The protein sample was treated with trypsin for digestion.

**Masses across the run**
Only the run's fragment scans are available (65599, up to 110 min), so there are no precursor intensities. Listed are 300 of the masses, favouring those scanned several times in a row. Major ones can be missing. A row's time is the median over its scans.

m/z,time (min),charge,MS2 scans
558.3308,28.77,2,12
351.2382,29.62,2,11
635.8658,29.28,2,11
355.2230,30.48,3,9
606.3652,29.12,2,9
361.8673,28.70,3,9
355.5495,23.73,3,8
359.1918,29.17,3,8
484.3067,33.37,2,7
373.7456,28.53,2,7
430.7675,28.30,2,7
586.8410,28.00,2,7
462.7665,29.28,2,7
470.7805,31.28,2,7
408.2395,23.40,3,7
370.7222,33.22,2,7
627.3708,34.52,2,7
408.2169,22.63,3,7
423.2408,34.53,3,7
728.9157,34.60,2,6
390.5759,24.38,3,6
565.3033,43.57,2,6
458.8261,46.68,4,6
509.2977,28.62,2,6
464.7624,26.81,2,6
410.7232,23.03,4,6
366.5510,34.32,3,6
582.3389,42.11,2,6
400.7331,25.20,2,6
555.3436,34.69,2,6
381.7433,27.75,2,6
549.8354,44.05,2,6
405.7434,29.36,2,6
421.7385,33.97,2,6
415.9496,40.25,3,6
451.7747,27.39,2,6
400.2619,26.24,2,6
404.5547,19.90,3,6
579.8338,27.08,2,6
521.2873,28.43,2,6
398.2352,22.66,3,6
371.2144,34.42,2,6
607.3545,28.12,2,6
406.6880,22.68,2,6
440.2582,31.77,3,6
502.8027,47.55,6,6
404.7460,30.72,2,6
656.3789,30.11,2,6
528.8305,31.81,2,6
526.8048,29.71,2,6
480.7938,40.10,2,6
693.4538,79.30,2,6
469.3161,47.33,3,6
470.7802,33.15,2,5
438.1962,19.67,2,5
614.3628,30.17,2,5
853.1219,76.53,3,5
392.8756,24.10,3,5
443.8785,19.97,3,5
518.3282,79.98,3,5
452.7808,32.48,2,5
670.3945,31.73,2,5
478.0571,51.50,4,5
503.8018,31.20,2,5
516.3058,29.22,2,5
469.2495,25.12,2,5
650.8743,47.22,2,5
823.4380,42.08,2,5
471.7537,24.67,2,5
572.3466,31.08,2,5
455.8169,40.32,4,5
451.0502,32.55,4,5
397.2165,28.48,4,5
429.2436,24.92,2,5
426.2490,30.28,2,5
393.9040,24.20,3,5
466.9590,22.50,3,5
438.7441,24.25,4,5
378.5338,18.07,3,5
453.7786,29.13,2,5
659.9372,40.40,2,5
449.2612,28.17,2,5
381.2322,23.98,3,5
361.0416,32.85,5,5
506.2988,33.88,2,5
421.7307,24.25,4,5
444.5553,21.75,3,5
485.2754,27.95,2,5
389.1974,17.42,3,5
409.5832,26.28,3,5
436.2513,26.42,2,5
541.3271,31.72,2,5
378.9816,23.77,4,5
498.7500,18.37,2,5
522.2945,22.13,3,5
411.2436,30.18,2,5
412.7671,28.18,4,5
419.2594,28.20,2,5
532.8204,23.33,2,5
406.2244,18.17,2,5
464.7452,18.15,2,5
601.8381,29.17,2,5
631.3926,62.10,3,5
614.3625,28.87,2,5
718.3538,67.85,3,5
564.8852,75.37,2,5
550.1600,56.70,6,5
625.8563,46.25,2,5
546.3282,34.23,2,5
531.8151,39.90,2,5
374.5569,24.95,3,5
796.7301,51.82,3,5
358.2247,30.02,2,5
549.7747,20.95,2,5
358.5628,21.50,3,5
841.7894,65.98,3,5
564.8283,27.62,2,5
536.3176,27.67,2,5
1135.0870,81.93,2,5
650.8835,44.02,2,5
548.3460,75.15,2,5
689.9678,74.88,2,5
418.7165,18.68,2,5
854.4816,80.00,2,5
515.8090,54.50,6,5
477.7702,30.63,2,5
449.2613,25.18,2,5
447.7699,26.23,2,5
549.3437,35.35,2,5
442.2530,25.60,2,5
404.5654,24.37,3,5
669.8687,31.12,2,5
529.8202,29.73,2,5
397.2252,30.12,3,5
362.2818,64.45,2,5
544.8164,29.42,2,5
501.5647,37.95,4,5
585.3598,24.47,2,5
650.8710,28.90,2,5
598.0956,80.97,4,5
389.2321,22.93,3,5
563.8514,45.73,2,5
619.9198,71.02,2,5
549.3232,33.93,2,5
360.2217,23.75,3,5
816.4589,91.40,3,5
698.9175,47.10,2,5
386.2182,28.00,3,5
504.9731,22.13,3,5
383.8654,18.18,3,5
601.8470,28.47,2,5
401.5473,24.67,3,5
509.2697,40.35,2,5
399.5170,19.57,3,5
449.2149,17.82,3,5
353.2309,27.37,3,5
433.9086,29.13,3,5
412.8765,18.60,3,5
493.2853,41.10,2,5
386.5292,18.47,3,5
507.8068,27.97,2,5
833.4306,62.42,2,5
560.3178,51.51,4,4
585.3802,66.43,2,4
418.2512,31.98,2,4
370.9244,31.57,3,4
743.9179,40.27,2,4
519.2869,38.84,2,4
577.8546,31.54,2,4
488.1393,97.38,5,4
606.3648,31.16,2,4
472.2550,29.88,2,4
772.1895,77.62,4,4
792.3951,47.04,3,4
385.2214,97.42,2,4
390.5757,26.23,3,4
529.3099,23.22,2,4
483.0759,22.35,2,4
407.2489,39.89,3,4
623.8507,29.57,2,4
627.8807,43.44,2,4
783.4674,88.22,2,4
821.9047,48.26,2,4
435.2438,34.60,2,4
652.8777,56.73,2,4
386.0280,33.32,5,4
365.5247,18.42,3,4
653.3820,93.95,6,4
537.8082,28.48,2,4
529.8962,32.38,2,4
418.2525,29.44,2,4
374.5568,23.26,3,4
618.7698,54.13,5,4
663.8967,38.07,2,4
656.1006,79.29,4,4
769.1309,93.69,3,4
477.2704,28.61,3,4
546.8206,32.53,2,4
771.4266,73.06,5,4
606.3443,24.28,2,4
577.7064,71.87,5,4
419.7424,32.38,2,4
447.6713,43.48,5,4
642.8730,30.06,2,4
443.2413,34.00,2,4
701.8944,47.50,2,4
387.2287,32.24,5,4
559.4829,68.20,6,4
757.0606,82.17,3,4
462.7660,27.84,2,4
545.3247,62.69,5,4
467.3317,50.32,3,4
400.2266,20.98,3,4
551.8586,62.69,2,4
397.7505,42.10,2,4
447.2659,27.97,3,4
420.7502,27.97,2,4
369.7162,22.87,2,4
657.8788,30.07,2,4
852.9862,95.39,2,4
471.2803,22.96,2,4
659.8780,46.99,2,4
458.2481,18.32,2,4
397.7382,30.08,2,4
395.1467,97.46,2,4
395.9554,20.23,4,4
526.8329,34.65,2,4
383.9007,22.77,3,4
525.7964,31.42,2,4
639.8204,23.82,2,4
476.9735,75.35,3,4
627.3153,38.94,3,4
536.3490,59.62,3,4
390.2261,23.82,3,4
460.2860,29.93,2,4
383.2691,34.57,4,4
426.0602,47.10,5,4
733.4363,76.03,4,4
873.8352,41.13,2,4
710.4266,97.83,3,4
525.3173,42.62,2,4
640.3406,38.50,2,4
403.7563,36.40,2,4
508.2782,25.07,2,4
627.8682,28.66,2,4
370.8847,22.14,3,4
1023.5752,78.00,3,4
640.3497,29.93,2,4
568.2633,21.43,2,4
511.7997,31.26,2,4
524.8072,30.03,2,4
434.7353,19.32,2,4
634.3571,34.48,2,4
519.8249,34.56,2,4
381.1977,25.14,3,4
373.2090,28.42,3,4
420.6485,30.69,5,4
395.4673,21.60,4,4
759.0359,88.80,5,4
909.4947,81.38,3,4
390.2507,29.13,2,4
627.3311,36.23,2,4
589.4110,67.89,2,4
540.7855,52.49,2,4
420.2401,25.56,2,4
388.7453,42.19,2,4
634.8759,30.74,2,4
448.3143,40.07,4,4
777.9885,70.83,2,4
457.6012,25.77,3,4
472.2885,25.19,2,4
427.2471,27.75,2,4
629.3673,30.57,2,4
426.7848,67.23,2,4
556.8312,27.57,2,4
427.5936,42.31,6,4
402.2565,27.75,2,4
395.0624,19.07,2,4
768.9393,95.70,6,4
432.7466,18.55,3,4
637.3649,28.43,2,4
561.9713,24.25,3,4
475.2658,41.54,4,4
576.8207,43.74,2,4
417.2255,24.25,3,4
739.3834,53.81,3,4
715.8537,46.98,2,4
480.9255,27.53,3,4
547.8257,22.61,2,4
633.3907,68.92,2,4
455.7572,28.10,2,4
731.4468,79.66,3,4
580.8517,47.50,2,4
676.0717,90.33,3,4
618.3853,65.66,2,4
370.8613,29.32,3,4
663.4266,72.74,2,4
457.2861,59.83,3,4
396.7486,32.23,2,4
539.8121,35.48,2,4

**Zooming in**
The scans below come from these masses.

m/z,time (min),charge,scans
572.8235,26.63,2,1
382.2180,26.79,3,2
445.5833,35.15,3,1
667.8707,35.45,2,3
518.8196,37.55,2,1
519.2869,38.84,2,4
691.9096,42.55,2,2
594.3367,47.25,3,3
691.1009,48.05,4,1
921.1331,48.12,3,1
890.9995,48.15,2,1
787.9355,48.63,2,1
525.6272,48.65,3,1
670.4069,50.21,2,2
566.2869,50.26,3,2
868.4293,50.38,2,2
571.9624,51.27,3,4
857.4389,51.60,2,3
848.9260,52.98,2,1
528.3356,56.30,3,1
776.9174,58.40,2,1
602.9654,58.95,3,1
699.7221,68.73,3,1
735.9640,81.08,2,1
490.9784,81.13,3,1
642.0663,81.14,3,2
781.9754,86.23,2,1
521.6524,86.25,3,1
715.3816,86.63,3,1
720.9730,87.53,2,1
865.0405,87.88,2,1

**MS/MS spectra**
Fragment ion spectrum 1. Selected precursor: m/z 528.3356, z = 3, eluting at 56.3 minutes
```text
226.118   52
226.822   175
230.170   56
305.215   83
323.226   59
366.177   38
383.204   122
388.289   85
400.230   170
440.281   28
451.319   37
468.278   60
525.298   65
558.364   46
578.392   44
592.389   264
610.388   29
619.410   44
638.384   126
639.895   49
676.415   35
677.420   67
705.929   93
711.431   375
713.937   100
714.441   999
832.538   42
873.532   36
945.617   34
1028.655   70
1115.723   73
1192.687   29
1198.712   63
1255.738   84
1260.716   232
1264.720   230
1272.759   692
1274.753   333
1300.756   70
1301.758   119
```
What it could be:
- [+304.2071]-YGLLK[+304.2071]PQR (prob. 0.99)
Matched peaks: cleaved tag 305.215, y3-17 383.204, y3 400.230, a1 440.281, b1 468.278, b2 525.298, y7^2+ 558.364, b5^2+ 592.389, a3 610.388, b3 638.384, y4 832.538, y5 945.617, y7 1115.723

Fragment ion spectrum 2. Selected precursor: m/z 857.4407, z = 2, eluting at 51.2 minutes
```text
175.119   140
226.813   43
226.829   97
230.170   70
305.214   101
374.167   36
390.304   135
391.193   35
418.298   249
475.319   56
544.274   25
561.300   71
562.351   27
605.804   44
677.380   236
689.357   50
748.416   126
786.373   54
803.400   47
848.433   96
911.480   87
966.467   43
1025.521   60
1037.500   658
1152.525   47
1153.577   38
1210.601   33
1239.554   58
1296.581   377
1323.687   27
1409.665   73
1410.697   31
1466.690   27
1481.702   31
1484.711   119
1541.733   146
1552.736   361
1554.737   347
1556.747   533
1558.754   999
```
What it could be:
- [+304.2071]-IGSDAYNQGLSER (prob. 0.99)
Matched peaks: y1 175.119, cleaved tag 305.214, y3-17 374.167, a1 390.304, y3 391.193, b1 418.298, b2 475.319, y5-17 544.274, y5 561.300, b3 562.351, b4 677.380, y6 689.357, b5 748.416, y7-17 786.373, y7 803.400, p-18^2+ 848.433, b6 911.480, y8 966.467, b7 1025.521, y9 1037.500, y10 1152.525, b8 1153.577, b9 1210.601, y11 1239.554, y12 1296.581, b10 1323.687

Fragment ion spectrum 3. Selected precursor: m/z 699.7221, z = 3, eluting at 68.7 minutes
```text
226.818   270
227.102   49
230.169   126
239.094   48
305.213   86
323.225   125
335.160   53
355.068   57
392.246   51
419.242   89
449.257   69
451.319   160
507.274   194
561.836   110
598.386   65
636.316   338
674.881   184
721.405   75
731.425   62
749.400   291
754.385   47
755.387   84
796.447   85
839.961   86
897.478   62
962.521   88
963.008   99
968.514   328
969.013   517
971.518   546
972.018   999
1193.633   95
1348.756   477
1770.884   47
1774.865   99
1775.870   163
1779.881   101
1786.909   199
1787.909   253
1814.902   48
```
What it could be:
- [+304.2071]-SDEIPEAAK[+304.2071]EIMR (prob. 0.99)
Matched peaks: cleaved tag 305.213, b1 392.246, y3 419.242, b2 507.274, y7^2+ 561.836, b3 636.316, y9^2+ 674.881, a4 721.405, y10^2+ 731.425, b4 749.400, b10^2+ 839.961, y9 1348.756

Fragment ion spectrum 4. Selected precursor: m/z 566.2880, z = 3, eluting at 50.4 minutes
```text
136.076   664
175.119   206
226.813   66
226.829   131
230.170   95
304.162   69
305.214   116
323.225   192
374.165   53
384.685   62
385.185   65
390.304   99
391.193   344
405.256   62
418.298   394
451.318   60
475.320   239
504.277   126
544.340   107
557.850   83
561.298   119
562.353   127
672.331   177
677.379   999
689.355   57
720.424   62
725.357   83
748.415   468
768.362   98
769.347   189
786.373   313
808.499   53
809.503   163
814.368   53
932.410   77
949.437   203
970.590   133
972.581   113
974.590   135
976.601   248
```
Compared with scan 2, this peptide measures about 17.02 Da lighter. Recurring here: scan 2's b2, b3, b4, b5, y1, y3, y5 and y6. Moved by the same mass: scan 2's y7 to 786.373, y8 to 949.437.
What it could be:
- [+304.2071]-IGSDAYN[-17.0265]QGLSER (prob. 0.70)
Matched peaks: imm. Y 136.076, y1 175.119, y2 304.162, cleaved tag 305.214, y3-17 374.165, y7-18^2+ 384.685, a1 390.304, y3 391.193, b1 418.298, b2 475.320, y4 504.277, b3-18 544.340, y5 561.298, b3 562.353, y6-17 672.331, b4 677.379, y6 689.355, a5 720.424, b5 748.415, y7-18 768.362, y7-17 769.347, y7 786.373, y8-17 932.410, y8 949.437

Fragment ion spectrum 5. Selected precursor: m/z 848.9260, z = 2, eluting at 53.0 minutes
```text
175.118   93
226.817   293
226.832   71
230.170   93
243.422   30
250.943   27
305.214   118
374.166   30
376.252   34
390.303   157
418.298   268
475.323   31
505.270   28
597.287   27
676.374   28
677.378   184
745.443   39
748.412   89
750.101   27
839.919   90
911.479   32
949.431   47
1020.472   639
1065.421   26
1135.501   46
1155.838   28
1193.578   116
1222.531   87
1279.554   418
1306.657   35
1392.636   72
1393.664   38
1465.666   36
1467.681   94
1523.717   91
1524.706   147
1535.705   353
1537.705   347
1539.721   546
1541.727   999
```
What it could be:
- [+304.2071]-IGSDAYN[-17.0265]QGLSER (prob. 0.50)
- [+304.2071]-IGSDAYNQ[-17.0265]GLSER (prob. 0.25)
Matched peaks for the first candidate: y1 175.118, cleaved tag 305.214, y3-17 374.166, a1 390.303, b1 418.298, b2 475.323, b4 677.378, b5 748.412, p-18^2+ 839.919, b6 911.479, y8 949.431, y9 1020.472, y10 1135.501, b9 1193.578, y11 1222.531, y12 1279.554, b10 1306.657

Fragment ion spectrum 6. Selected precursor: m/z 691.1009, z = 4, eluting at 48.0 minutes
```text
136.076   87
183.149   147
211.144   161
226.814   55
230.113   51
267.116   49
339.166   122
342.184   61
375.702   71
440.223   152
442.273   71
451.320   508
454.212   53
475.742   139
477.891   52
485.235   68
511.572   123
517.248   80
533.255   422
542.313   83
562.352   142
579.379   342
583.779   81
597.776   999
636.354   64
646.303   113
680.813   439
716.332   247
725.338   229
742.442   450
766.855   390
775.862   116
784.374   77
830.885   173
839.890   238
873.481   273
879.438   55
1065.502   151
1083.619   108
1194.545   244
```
What it could be:
- [+304.2071]-HGHNEADEPSATQPLMYQK[+304.2071] (prob. 0.99)
Matched peaks: imm. Y 136.076, internal PL-28 183.149, internal PL 211.144, internal TQ 230.113, internal PLM 342.184, b4^2+ 375.702, b5^2+ 440.223, b1 442.273, y1 451.320, b6^2+ 475.742, internal PSATQ 485.235, b7^2+ 533.255, y6^2+ 542.313, y2-17 562.352, y2 579.379, b8^2+ 597.776, b3 636.354, b9^2+ 646.303, b10-18^2+ 680.813, b11-18^2+ 716.332, b11^2+ 725.338, y3 742.442, b12-18^2+ 766.855, b12^2+ 775.862, b13-18^2+ 830.885, b13^2+ 839.890, y4 873.481, b5 879.438, b7 1065.502, y6 1083.619, b8 1194.545

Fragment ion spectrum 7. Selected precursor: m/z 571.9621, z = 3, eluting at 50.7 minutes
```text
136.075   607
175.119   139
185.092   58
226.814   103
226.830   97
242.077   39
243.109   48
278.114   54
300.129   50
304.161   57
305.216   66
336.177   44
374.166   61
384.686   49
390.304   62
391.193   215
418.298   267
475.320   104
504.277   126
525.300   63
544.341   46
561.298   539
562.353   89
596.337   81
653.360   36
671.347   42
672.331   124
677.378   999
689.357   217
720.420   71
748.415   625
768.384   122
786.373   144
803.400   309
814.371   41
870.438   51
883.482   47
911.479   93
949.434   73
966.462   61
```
The same neutral mass as scan 2, in a different charge state. Recurring here: that scan's b5, b6, y1, y3, y5, y6, y7 and y8.
What it could be:
- [+304.2071]-IGSDAYNQGLSER (prob. 0.99)
Matched peaks: imm. Y 136.075, y1 175.119, internal NQ 243.109, internal YN 278.114, internal NQG 300.129, y2 304.161, cleaved tag 305.216, y6-18^2+ 336.177, y3-17 374.166, a1 390.304, y3 391.193, b1 418.298, b2 475.320, y4 504.277, b3-18 544.341, y5 561.298, b3 562.353, y6-18 671.347, y6-17 672.331, b4 677.378, y6 689.357, a5 720.420, b5 748.415, y7-17 786.373, y7 803.400, a6 883.482, b6 911.479, y8-17 949.434, y8 966.462

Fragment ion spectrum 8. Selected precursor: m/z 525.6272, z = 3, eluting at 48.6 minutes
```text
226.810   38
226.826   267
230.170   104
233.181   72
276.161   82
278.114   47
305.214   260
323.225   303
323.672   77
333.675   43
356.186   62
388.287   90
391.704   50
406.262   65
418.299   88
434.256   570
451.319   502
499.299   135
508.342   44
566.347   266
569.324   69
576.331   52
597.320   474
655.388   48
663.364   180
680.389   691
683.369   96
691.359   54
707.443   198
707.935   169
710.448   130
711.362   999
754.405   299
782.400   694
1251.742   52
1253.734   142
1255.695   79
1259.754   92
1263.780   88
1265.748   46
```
What it could be:
- [+304.2071]-EYNAINDK[+304.2071] (prob. 0.99)
Matched peaks: internal YN 278.114, cleaved tag 305.214, a1 406.262, b1 434.256, y1 451.319, y2 566.347, a2 569.324, b2 597.320, y3-17 663.364, y3 680.389, a3 683.369, b3 711.362, a4 754.405, b4 782.400

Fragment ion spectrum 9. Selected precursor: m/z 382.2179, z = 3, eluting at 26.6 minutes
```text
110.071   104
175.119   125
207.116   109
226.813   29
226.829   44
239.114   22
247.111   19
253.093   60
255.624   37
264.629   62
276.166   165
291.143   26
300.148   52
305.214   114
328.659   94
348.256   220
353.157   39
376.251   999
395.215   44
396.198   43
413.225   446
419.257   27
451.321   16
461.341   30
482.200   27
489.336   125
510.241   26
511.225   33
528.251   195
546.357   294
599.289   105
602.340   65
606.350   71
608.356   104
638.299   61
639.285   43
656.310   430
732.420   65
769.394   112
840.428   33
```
What it could be:
- [+304.2071]-AIGADHTR (prob. 0.99)
Matched peaks: imm. H 110.071, y1 175.119, y3^2+ 207.116, internal HT 239.114, internal DH 253.093, y4-18^2+ 255.624, y4^2+ 264.629, y2 276.166, y5-18^2+ 291.143, y5^2+ 300.148, cleaved tag 305.214, y6^2+ 328.659, a1 348.256, b1 376.251, y3-18 395.215, y3-17 396.198, y3 413.225, a2 461.341, b2 489.336, y4-18 510.241, y4-17 511.225, y4 528.251, b3 546.357, y5 599.289, y6-18 638.299, y6-17 639.285, y6 656.310, b5 732.420, y7 769.394

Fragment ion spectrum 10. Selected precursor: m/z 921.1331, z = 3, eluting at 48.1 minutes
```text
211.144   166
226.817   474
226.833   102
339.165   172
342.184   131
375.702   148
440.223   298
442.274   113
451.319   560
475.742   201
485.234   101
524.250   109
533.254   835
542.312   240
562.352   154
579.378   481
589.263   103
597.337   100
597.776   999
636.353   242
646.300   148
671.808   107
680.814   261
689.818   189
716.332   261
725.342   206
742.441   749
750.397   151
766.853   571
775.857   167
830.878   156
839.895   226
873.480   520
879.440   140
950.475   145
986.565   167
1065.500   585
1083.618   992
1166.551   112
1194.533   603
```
The same neutral mass as scan 6, at another charge and at about the same time. Recurring here: that scan's b12^2+, b13^2+, y1, y2, y3, y4, y6 and y6^2+.
What it could be:
- [+304.2071]-HGHNEADEPSATQPLMYQK[+304.2071] (prob. 0.99)
Matched peaks: internal PL 211.144, internal PLM 342.184, b4^2+ 375.702, b5^2+ 440.223, b1 442.274, y1 451.319, b6^2+ 475.742, internal PSATQ 485.234, b7-18^2+ 524.250, b7^2+ 533.254, y6^2+ 542.312, y2-17 562.352, y2 579.378, b8-17^2+ 589.263, b8^2+ 597.776, b3 636.353, b9^2+ 646.300, b10-18^2+ 680.814, b10^2+ 689.818, b11-18^2+ 716.332, b11^2+ 725.342, y3 742.441, b4 750.397, b12-18^2+ 766.853, b12^2+ 775.857, b13-18^2+ 830.878, b13^2+ 839.895, y4 873.480, b5 879.440, b6 950.475, y5 986.565, b7 1065.500, y6 1083.618, a8 1166.551, b8 1194.533

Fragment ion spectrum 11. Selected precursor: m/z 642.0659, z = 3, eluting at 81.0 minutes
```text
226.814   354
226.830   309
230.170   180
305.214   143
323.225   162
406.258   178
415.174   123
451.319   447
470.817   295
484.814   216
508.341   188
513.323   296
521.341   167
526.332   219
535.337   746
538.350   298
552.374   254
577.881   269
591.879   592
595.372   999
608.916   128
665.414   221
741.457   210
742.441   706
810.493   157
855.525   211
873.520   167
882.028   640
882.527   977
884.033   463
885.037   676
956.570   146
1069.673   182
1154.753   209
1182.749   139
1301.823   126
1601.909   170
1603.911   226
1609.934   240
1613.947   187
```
What it could be:
- [+304.2071]-RVPTPLTLFGSK[+304.2071] (prob. 0.99)
Matched peaks: cleaved tag 305.214, y1 451.319, b6^2+ 484.814, b7-18^2+ 526.332, b7^2+ 535.337, y2 538.350, b8^2+ 591.879, y3 595.372, b9^2+ 665.414, b4-17 741.457, y4 742.441, y6 956.570, b7 1069.673, a8 1154.753, b8 1182.749

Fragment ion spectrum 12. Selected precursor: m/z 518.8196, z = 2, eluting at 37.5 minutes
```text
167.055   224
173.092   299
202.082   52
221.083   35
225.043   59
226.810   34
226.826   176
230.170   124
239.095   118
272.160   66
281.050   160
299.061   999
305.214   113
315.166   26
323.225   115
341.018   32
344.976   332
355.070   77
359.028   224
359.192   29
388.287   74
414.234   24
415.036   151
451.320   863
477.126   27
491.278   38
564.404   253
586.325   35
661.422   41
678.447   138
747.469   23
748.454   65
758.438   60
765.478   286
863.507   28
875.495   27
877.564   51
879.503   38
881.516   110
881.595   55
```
What it could be:
- TAVSNIK[+304.2071] (prob. 0.98)
Matched peaks: b2 173.092, b3 272.160, cleaved tag 305.214, internal SNI 315.166, b4 359.192, internal VSNI 414.234, y1 451.320, y2 564.404, b6 586.325, y3-17 661.422, y3 678.447, y4-18 747.469, y4-17 748.454, y4 765.478

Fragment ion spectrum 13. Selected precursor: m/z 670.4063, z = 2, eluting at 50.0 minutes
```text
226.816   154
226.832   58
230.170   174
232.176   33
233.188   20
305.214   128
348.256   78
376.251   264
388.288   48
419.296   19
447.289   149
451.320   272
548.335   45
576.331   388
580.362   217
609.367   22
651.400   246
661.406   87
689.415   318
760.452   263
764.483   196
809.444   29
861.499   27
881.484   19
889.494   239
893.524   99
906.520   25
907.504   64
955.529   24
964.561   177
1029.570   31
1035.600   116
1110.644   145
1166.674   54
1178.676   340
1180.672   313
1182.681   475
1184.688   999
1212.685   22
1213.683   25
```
What it could be:
- [+304.2071]-AAELAEK[+304.2071] (prob. 0.99)
Matched peaks: cleaved tag 305.214, a1 348.256, b1 376.251, a2 419.296, b2 447.289, y1 451.320, a3 548.335, b3 576.331, y2 580.362, y3 651.400, p-18^2+ 661.406, b4 689.415, b5 760.452, y4 764.483, a6 861.499, b6 889.494, y5 893.524, y6 964.561

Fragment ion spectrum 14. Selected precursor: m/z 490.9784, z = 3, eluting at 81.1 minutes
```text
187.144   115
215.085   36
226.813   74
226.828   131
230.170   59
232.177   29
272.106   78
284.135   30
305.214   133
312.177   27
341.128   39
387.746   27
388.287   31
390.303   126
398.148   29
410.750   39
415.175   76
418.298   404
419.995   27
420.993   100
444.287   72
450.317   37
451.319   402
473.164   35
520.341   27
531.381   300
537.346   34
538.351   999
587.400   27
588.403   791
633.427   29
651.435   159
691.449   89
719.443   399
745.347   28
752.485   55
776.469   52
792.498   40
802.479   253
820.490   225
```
What it could be:
- [+304.2071]-ILGMTLSK[+304.2071] (prob. 0.99)
Matched peaks: cleaved tag 305.214, a1 390.303, b1 418.298, y1 451.319, y2-18 520.341, b2 531.381, y2 538.351, b3 588.403, y3-18 633.427, y3 651.435, a4 691.449, b4 719.443, y4 752.485, a5 792.498, b5-18 802.479, b5 820.490

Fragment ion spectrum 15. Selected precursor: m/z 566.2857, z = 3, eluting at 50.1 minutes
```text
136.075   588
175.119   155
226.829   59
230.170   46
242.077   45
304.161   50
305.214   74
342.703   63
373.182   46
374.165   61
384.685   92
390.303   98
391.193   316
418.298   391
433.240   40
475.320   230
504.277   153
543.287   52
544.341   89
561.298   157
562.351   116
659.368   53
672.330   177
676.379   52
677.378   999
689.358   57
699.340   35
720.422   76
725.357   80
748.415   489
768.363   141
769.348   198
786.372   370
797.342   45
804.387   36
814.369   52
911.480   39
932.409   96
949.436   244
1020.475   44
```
Compared with scan 7, the neutral mass is about 17.03 Da lighter. Recurring here: that scan's b5, b6, y1, y2, y3, y4, y5 and y6. Moved by the same mass: scan 7's y7 to 786.372, y8 to 949.436.
What it could be:
- [+304.2071]-IGSDAYN[-17.0265]QGLSER (prob. 0.70)
Matched peaks: imm. Y 136.075, y1 175.119, y2 304.161, cleaved tag 305.214, y3-18 373.182, y3-17 374.165, y7-18^2+ 384.685, a1 390.303, y3 391.193, b1 418.298, b2 475.320, y4 504.277, y5-18 543.287, b3-18 544.341, y5 561.298, b3 562.351, b4-18 659.368, y6-17 672.330, b4 677.378, y6 689.358, a5 720.422, b5 748.415, y7-18 768.363, y7-17 769.348, y7 786.372, b6 911.480, y8-17 932.409, y8 949.436, y9 1020.475

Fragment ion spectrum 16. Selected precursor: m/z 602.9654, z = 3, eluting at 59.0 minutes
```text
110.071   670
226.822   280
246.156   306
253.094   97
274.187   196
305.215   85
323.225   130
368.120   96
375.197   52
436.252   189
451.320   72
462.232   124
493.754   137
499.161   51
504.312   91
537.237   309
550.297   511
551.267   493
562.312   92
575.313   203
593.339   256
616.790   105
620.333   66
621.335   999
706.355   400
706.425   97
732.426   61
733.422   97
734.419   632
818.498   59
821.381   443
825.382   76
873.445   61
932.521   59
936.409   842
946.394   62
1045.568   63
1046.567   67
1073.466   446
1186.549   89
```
What it could be:
- [+304.2071]-MNALHDDMLSEAR (prob. 0.99)
Matched peaks: imm. H 110.071, y2 246.156, internal HD 253.094, cleaved tag 305.215, internal HDD 368.120, y3 375.197, b1 436.252, y4 462.232, b6^2+ 493.754, internal HDDM 499.161, y9^2+ 537.237, b2 550.297, b7^2+ 551.267, y5 575.313, a3 593.339, b8^2+ 616.790, b3 621.335, y6 706.355, a4 706.425, b4 734.419, y7 821.381, y8 936.409, y9 1073.466, y10 1186.549

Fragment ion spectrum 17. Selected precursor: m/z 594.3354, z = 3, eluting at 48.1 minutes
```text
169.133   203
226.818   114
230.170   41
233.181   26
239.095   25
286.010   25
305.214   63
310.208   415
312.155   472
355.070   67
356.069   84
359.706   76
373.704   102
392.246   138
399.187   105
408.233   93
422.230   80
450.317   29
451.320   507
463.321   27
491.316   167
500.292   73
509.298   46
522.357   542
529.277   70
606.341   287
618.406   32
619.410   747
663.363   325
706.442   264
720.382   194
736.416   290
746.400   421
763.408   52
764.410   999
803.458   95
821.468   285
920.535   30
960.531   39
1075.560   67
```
What it could be:
- [+304.2071]-SVDGTPVDSPAK[+304.2071] (prob. 0.99)
Matched peaks: cleaved tag 305.214, y3^2+ 310.208, internal PVD 312.155, b1 392.246, internal PVDS 399.187, y1 451.320, a2 463.321, b2 491.316, y7-18^2+ 500.292, y7^2+ 509.298, y2 522.357, b3 606.341, y3 619.410, b4 663.363, y4 706.442, a5 736.416, b5-18 746.400, b5 764.410, y5-18 803.458, y5 821.468, y6 920.535, b7 960.531, b8 1075.560

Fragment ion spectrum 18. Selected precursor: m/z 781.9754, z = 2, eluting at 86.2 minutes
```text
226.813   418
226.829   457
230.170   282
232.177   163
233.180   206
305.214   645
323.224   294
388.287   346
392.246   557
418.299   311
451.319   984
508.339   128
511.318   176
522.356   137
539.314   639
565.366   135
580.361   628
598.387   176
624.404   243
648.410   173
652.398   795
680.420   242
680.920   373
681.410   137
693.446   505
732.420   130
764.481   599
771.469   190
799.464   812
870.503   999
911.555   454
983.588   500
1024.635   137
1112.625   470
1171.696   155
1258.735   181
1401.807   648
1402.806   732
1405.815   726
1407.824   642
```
What it could be:
- [+304.2071]-SFLFAIEK[+304.2071] (prob. 0.99)
Matched peaks: cleaved tag 305.214, b1 392.246, y1 451.319, a2 511.318, b2 539.314, y2 580.361, a3 624.404, b3 652.398, y3 693.446, y4 764.481, a4 771.469, b4 799.464, b5 870.503, y5 911.555, b6 983.588, y6 1024.635, b7 1112.625, y7 1171.696

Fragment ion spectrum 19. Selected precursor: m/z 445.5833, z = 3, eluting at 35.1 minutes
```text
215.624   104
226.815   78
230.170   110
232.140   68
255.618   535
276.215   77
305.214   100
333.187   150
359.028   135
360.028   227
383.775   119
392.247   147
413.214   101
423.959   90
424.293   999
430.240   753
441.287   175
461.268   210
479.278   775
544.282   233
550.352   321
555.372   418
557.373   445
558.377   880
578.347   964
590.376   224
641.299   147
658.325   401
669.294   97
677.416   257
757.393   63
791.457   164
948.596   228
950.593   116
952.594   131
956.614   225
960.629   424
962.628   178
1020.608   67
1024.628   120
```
What it could be:
- [+304.2071]-SSVVNNPTGR (prob. 0.99)
Matched peaks: y4^2+ 215.624, y2 232.140, cleaved tag 305.214, y3 333.187, b1 392.247, y4-17 413.214, y4 430.240, b2-18 461.268, b2 479.278, y5 544.282, a3 550.352, b3 578.347, y6-17 641.299, y6 658.325, b4 677.416, y7 757.393, b5 791.457

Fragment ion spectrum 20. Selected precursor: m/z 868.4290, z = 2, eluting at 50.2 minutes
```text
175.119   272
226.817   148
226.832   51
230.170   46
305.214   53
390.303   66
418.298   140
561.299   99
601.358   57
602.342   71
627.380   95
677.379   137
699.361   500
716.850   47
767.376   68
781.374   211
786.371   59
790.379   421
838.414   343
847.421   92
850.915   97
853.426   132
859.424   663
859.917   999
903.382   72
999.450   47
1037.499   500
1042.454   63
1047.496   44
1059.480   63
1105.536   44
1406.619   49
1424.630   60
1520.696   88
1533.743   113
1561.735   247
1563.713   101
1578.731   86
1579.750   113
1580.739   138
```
What it could be:
- [+304.2071]-IGSDAYNQGLSER with a sodium ion in place of a proton (+21.982 Da); the site is not settled (prob. 0.40)
Matched peaks: y1 175.119, cleaved tag 305.214, a1 390.303, b1 418.298, y5 561.299, b4 699.361, y7-17 786.371, p-18^2+ 859.424, p-17^2+ 859.917, y9 1037.499, b7 1047.496, a12 1533.743, b12 1561.735

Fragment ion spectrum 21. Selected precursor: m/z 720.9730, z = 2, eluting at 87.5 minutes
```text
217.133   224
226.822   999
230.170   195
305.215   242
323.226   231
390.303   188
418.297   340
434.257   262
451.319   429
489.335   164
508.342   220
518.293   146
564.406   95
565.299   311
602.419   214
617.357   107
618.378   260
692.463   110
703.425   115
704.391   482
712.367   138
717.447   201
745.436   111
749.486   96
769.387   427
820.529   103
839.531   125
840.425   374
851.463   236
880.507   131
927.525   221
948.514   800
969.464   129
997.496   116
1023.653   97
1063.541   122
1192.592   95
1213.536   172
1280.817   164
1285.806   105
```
What it could be:
- [+304.2071]-IALFALGK[+304.2071] (prob. 0.99)
Matched peaks: cleaved tag 305.215, a1 390.303, b1 418.297, y1 451.319, b2 489.335, y2 508.342, b3 602.419, y4 692.463, b4 749.486, b5 820.529, y5 839.531, y7 1023.653

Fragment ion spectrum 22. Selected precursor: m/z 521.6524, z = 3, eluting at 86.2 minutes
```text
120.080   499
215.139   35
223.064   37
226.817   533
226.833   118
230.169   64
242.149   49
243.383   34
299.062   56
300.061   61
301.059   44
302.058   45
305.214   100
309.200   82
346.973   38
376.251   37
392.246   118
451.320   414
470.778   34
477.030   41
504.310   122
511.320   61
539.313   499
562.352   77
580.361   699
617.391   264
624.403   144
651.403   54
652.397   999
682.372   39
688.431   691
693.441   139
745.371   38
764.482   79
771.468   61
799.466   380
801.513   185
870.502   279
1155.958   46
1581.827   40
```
Same neutral mass as scan 18, at another charge and at about the same time. The peaks in common include that scan's b2, b3, b4, b5, y1, y2, y3 and y4.
What it could be:
- [+304.2071]-SFLFAIEK[+304.2071] (prob. 0.99)
Matched peaks: imm. F 120.080, cleaved tag 305.214, b1 392.246, y1 451.320, y6-17^2+ 504.310, a2 511.320, b2 539.313, y2-18 562.352, y2 580.361, a3 624.403, b3 652.397, y3 693.441, y4 764.482, a4 771.468, b4 799.466, b5 870.502

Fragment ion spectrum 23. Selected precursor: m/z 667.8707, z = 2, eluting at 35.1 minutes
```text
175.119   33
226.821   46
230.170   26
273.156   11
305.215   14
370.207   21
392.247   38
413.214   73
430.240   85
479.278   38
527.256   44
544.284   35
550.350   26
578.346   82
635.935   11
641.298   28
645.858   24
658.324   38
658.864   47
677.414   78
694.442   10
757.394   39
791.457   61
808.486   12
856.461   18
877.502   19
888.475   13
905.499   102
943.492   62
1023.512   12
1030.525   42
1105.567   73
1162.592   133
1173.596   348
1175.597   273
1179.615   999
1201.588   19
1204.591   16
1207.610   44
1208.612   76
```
Same neutral mass as scan 19, in a different charge state and at about the same time. Recurring here: that scan's b2, b3, b4, b5, y4, y5, y6 and y7.
What it could be:
- [+304.2071]-SSVVNNPTGR (prob. 0.99)
Matched peaks: y1 175.119, cleaved tag 305.215, b1 392.247, y4-17 413.214, y4 430.240, b2 479.278, y5-17 527.256, y5 544.284, a3 550.350, b3 578.346, y6-17 641.298, y6 658.324, p-18^2+ 658.864, b4 677.414, y7 757.394, b5 791.457, y8 856.461, a6 877.502, b6-17 888.475, b6 905.499, y9 943.492

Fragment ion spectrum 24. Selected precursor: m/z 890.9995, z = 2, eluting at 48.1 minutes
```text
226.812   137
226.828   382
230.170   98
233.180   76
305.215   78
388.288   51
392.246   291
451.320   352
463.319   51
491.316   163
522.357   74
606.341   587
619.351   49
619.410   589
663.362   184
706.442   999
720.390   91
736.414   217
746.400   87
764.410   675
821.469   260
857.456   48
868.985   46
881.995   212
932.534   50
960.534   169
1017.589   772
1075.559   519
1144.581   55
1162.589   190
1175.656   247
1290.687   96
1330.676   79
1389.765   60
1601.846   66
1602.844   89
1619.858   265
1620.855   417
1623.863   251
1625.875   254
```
The same neutral mass as scan 17, at another charge and at about the same time. The peaks in common include scan 17's b5, b7, b8, y1, y2, y3, y4 and y5.
What it could be:
- [+304.2071]-SVDGTPVDSPAK[+304.2071] (prob. 0.99)
Matched peaks: cleaved tag 305.215, b1 392.246, y1 451.320, a2 463.319, b2 491.316, y2 522.357, b3 606.341, y3 619.410, b4 663.362, y4 706.442, a5 736.414, b5-18 746.400, b5 764.410, y5 821.469, p-18^2+ 881.995, a7 932.534, b7 960.534, y7 1017.589, b8 1075.559, b9-18 1144.581, b9 1162.589, y9 1175.656, y10 1290.687, b11 1330.676, y11 1389.765

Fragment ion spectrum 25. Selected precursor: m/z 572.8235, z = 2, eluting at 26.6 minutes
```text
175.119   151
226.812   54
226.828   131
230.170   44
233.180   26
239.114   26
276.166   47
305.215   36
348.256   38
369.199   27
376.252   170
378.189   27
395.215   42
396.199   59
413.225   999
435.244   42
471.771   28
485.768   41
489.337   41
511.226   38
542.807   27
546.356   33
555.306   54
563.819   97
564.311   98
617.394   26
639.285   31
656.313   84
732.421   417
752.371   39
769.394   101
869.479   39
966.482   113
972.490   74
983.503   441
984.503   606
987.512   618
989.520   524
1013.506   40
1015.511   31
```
Same neutral mass as scan 9, at another charge and at about the same time. Shared peaks include that scan's b2, b3, b5, y1, y2, y3, y6 and y7.
What it could be:
- [+304.2071]-AIGADHTR (prob. 0.99)
Matched peaks: y1 175.119, internal HT 239.114, y2 276.166, cleaved tag 305.215, a1 348.256, b1 376.252, y3-18 395.215, y3-17 396.199, y3 413.225, b6^2+ 435.244, b7^2+ 485.768, b2 489.337, y4-17 511.226, b3 546.356, p-18^2+ 563.819, p-17^2+ 564.311, b4 617.394, y6-17 639.285, y6 656.313, b5 732.421, y7-17 752.371, y7 769.394, b6 869.479

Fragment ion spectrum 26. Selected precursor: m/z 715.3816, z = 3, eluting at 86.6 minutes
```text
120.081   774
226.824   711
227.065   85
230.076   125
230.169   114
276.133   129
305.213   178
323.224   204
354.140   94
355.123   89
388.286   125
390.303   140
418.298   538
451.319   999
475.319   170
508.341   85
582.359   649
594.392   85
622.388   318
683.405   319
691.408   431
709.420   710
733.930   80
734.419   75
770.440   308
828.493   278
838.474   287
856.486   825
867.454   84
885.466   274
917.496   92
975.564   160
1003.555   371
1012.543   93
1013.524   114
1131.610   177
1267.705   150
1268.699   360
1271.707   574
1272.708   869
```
What it could be:
- [+304.2071]-IGFSFFQQDSTMK[+304.2071] (prob. 0.99)
Matched peaks: imm. F 120.081, internal FQ 276.133, cleaved tag 305.213, a1 390.303, b1 418.298, y1 451.319, b2 475.319, y2 582.359, a3 594.392, b3 622.388, y3 683.405, b4-18 691.408, b4 709.420, y4 770.440, a5 828.493, b5-18 838.474, b5 856.486, y5-18 867.454, y5 885.466, a6 975.564, b6 1003.555, y6 1013.524, b7 1131.610

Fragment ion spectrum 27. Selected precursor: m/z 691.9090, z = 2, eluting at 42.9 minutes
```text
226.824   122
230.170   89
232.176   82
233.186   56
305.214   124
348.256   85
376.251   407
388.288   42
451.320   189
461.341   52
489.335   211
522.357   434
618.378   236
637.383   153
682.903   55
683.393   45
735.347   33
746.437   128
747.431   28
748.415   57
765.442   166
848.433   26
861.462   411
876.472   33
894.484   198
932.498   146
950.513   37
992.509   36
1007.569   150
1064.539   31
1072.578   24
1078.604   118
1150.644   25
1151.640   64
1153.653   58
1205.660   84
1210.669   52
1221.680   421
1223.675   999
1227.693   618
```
What it could be:
- [+304.2071]-AIEQDAK[+304.2071] (prob. 0.99)
Matched peaks: cleaved tag 305.214, a1 348.256, b1 376.251, y1 451.320, a2 461.341, b2 489.335, y2 522.357, b3 618.378, y3 637.383, p-18^2+ 682.903, p-17^2+ 683.393, b4 746.437, y4-18 747.431, y4-17 748.415, y4 765.442, b5 861.462, y5-18 876.472, y5 894.484, b6 932.498, y6 1007.569

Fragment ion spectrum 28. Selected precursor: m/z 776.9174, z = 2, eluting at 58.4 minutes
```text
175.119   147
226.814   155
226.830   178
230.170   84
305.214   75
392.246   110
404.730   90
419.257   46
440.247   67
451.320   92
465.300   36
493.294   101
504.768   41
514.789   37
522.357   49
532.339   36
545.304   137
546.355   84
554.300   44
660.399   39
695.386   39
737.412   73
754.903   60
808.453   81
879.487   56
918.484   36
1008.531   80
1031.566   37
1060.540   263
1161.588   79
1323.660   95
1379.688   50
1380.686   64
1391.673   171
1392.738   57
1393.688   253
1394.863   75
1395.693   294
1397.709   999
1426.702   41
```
What it could be:
- [+304.2071]-STPFAAQ[+0.9840]VAAER (prob. 0.99)
Matched peaks: y1 175.119, cleaved tag 305.214, b1 392.246, a2 465.300, b2 493.294, y5 545.304, b4 737.412, b5 808.453, b6 879.487, b7 1008.531, y10 1060.540, y11 1161.588

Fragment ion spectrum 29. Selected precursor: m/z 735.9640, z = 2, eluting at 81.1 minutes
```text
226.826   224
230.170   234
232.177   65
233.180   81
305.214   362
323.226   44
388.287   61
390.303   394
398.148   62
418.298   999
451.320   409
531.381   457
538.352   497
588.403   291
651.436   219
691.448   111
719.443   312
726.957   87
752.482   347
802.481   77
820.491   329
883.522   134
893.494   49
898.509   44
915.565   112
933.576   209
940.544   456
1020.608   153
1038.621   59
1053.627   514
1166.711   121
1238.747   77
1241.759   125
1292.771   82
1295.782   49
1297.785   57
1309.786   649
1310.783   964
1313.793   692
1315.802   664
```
The same neutral mass as scan 14, at another charge and at about the same time. Shared peaks include that scan's b2, b3, b4, b5, y1, y2, y3 and y4.
What it could be:
- [+304.2071]-ILGMTLSK[+304.2071] (prob. 0.99)
Matched peaks: cleaved tag 305.214, a1 390.303, b1 418.298, y1 451.320, b2 531.381, y2 538.352, b3 588.403, y3 651.436, a4 691.448, b4 719.443, p-18^2+ 726.957, y4 752.482, b5-18 802.481, b5 820.491, y5 883.522, b6-18 915.565, b6 933.576, y6 940.544, b7 1020.608, y7 1053.627

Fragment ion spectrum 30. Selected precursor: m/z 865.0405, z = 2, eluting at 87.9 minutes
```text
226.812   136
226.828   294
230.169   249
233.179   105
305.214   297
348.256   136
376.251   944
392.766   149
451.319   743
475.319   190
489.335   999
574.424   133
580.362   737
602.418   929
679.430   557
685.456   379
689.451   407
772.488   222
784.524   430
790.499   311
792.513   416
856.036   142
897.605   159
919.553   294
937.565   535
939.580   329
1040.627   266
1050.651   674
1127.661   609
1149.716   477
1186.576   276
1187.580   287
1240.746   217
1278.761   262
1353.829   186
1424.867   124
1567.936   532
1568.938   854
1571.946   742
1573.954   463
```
What it could be:
- [+304.2071]-ALISTFLVEK[+304.2071] (prob. 0.60)
- [+304.2071]-ALISTFIVEK[+304.2071] (prob. 0.35)
Matched peaks for the first candidate: cleaved tag 305.214, a1 348.256, b1 376.251, y1 451.319, b2 489.335, a3 574.424, y2 580.362, b3 602.418, y3 679.430, b4 689.451, b5-18 772.488, b5 790.499, y4 792.513, p-18^2+ 856.036, b6-18 919.553, b6 937.565, y5 939.580, y6 1040.627, b7 1050.651, y7 1127.661, b8 1149.716, y8 1240.746, b9 1278.761, y9 1353.829

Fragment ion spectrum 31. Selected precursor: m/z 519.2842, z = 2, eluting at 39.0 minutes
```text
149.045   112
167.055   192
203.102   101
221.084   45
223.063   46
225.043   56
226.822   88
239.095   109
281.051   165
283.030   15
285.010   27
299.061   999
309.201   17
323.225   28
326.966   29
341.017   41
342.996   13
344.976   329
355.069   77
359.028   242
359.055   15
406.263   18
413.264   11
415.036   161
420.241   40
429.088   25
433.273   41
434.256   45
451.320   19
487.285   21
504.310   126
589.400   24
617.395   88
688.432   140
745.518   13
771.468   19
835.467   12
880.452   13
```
What it could be:
- [+304.2071]-QAIAM[+15.9949]PS (prob. 0.80)
Matched peaks: y2 203.102, b1 433.273, b2-17 487.285, b2 504.310, a3 589.400, b3 617.395, b4 688.432, b5-64 771.468, b5 835.467

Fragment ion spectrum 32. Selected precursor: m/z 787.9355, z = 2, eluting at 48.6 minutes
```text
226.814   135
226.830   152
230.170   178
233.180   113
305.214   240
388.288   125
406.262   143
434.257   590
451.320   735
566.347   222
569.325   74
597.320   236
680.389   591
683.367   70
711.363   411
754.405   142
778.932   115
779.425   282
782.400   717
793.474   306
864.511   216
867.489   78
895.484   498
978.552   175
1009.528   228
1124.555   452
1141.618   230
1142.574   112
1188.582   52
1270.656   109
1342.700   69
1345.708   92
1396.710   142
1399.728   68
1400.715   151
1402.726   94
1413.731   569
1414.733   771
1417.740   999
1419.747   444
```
Same neutral mass as scan 8, at another charge and at about the same time. Recurring here: that scan's b1, b2, b3, b4, y1, y2 and y3.
What it could be:
- [+304.2071]-EYNAINDK[+304.2071] (prob. 0.99)
Matched peaks: cleaved tag 305.214, a1 406.262, b1 434.257, y1 451.320, y2 566.347, a2 569.325, b2 597.320, y3 680.389, a3 683.367, b3 711.363, a4 754.405, p-18^2+ 778.932, p-17^2+ 779.425, b4 782.400, y4 793.474, y5 864.511, a5 867.489, b5 895.484, y6 978.552, b6 1009.528, b7 1124.555, y7 1141.618

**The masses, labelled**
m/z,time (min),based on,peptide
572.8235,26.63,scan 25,[+304.2071]-AIGADHTR
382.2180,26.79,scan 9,[+304.2071]-AIGADHTR
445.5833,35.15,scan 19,[+304.2071]-SSVVNNPTGR
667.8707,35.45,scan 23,[+304.2071]-SSVVNNPTGR
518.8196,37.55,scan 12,TAVSNIK[+304.2071]
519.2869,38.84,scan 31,[+304.2071]-QAIAM[+15.9949]PS (uncertain)
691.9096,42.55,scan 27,[+304.2071]-AIEQDAK[+304.2071]
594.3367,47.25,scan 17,[+304.2071]-SVDGTPVDSPAK[+304.2071]
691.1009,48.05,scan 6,[+304.2071]-HGHNEADEPSATQPLMYQK[+304.2071]
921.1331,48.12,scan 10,[+304.2071]-HGHNEADEPSATQPLMYQK[+304.2071]
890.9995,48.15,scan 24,[+304.2071]-SVDGTPVDSPAK[+304.2071]
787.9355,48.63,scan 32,[+304.2071]-EYNAINDK[+304.2071]
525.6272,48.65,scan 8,[+304.2071]-EYNAINDK[+304.2071]
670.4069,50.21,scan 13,[+304.2071]-AAELAEK[+304.2071]
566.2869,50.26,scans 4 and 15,[+304.2071]-IGSDAYN[-17.0265]QGLSER (uncertain)
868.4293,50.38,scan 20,[+304.2071]-IGSDAYNQGLSER with a sodium ion in place of a proton (+21.982 Da) (unlocalised) (only a guess)
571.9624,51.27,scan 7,[+304.2071]-IGSDAYNQGLSER
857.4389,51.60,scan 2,[+304.2071]-IGSDAYNQGLSER
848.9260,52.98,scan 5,[+304.2071]-IGSDAYN[-17.0265]QGLSER (only a guess)
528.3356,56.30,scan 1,[+304.2071]-YGLLK[+304.2071]PQR
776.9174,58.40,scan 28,[+304.2071]-STPFAAQ[+0.9840]VAAER
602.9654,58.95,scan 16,[+304.2071]-MNALHDDMLSEAR
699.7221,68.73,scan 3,[+304.2071]-SDEIPEAAK[+304.2071]EIMR
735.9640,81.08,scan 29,[+304.2071]-ILGMTLSK[+304.2071]
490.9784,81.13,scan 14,[+304.2071]-ILGMTLSK[+304.2071]
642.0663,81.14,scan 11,[+304.2071]-RVPTPLTLFGSK[+304.2071]
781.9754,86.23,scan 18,[+304.2071]-SFLFAIEK[+304.2071]
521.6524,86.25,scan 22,[+304.2071]-SFLFAIEK[+304.2071]
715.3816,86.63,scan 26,[+304.2071]-IGFSFFQQDSTMK[+304.2071]
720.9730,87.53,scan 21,[+304.2071]-IALFALGK[+304.2071]
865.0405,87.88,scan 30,[+304.2071]-ALISTFLVEK[+304.2071] (I or L uncertain)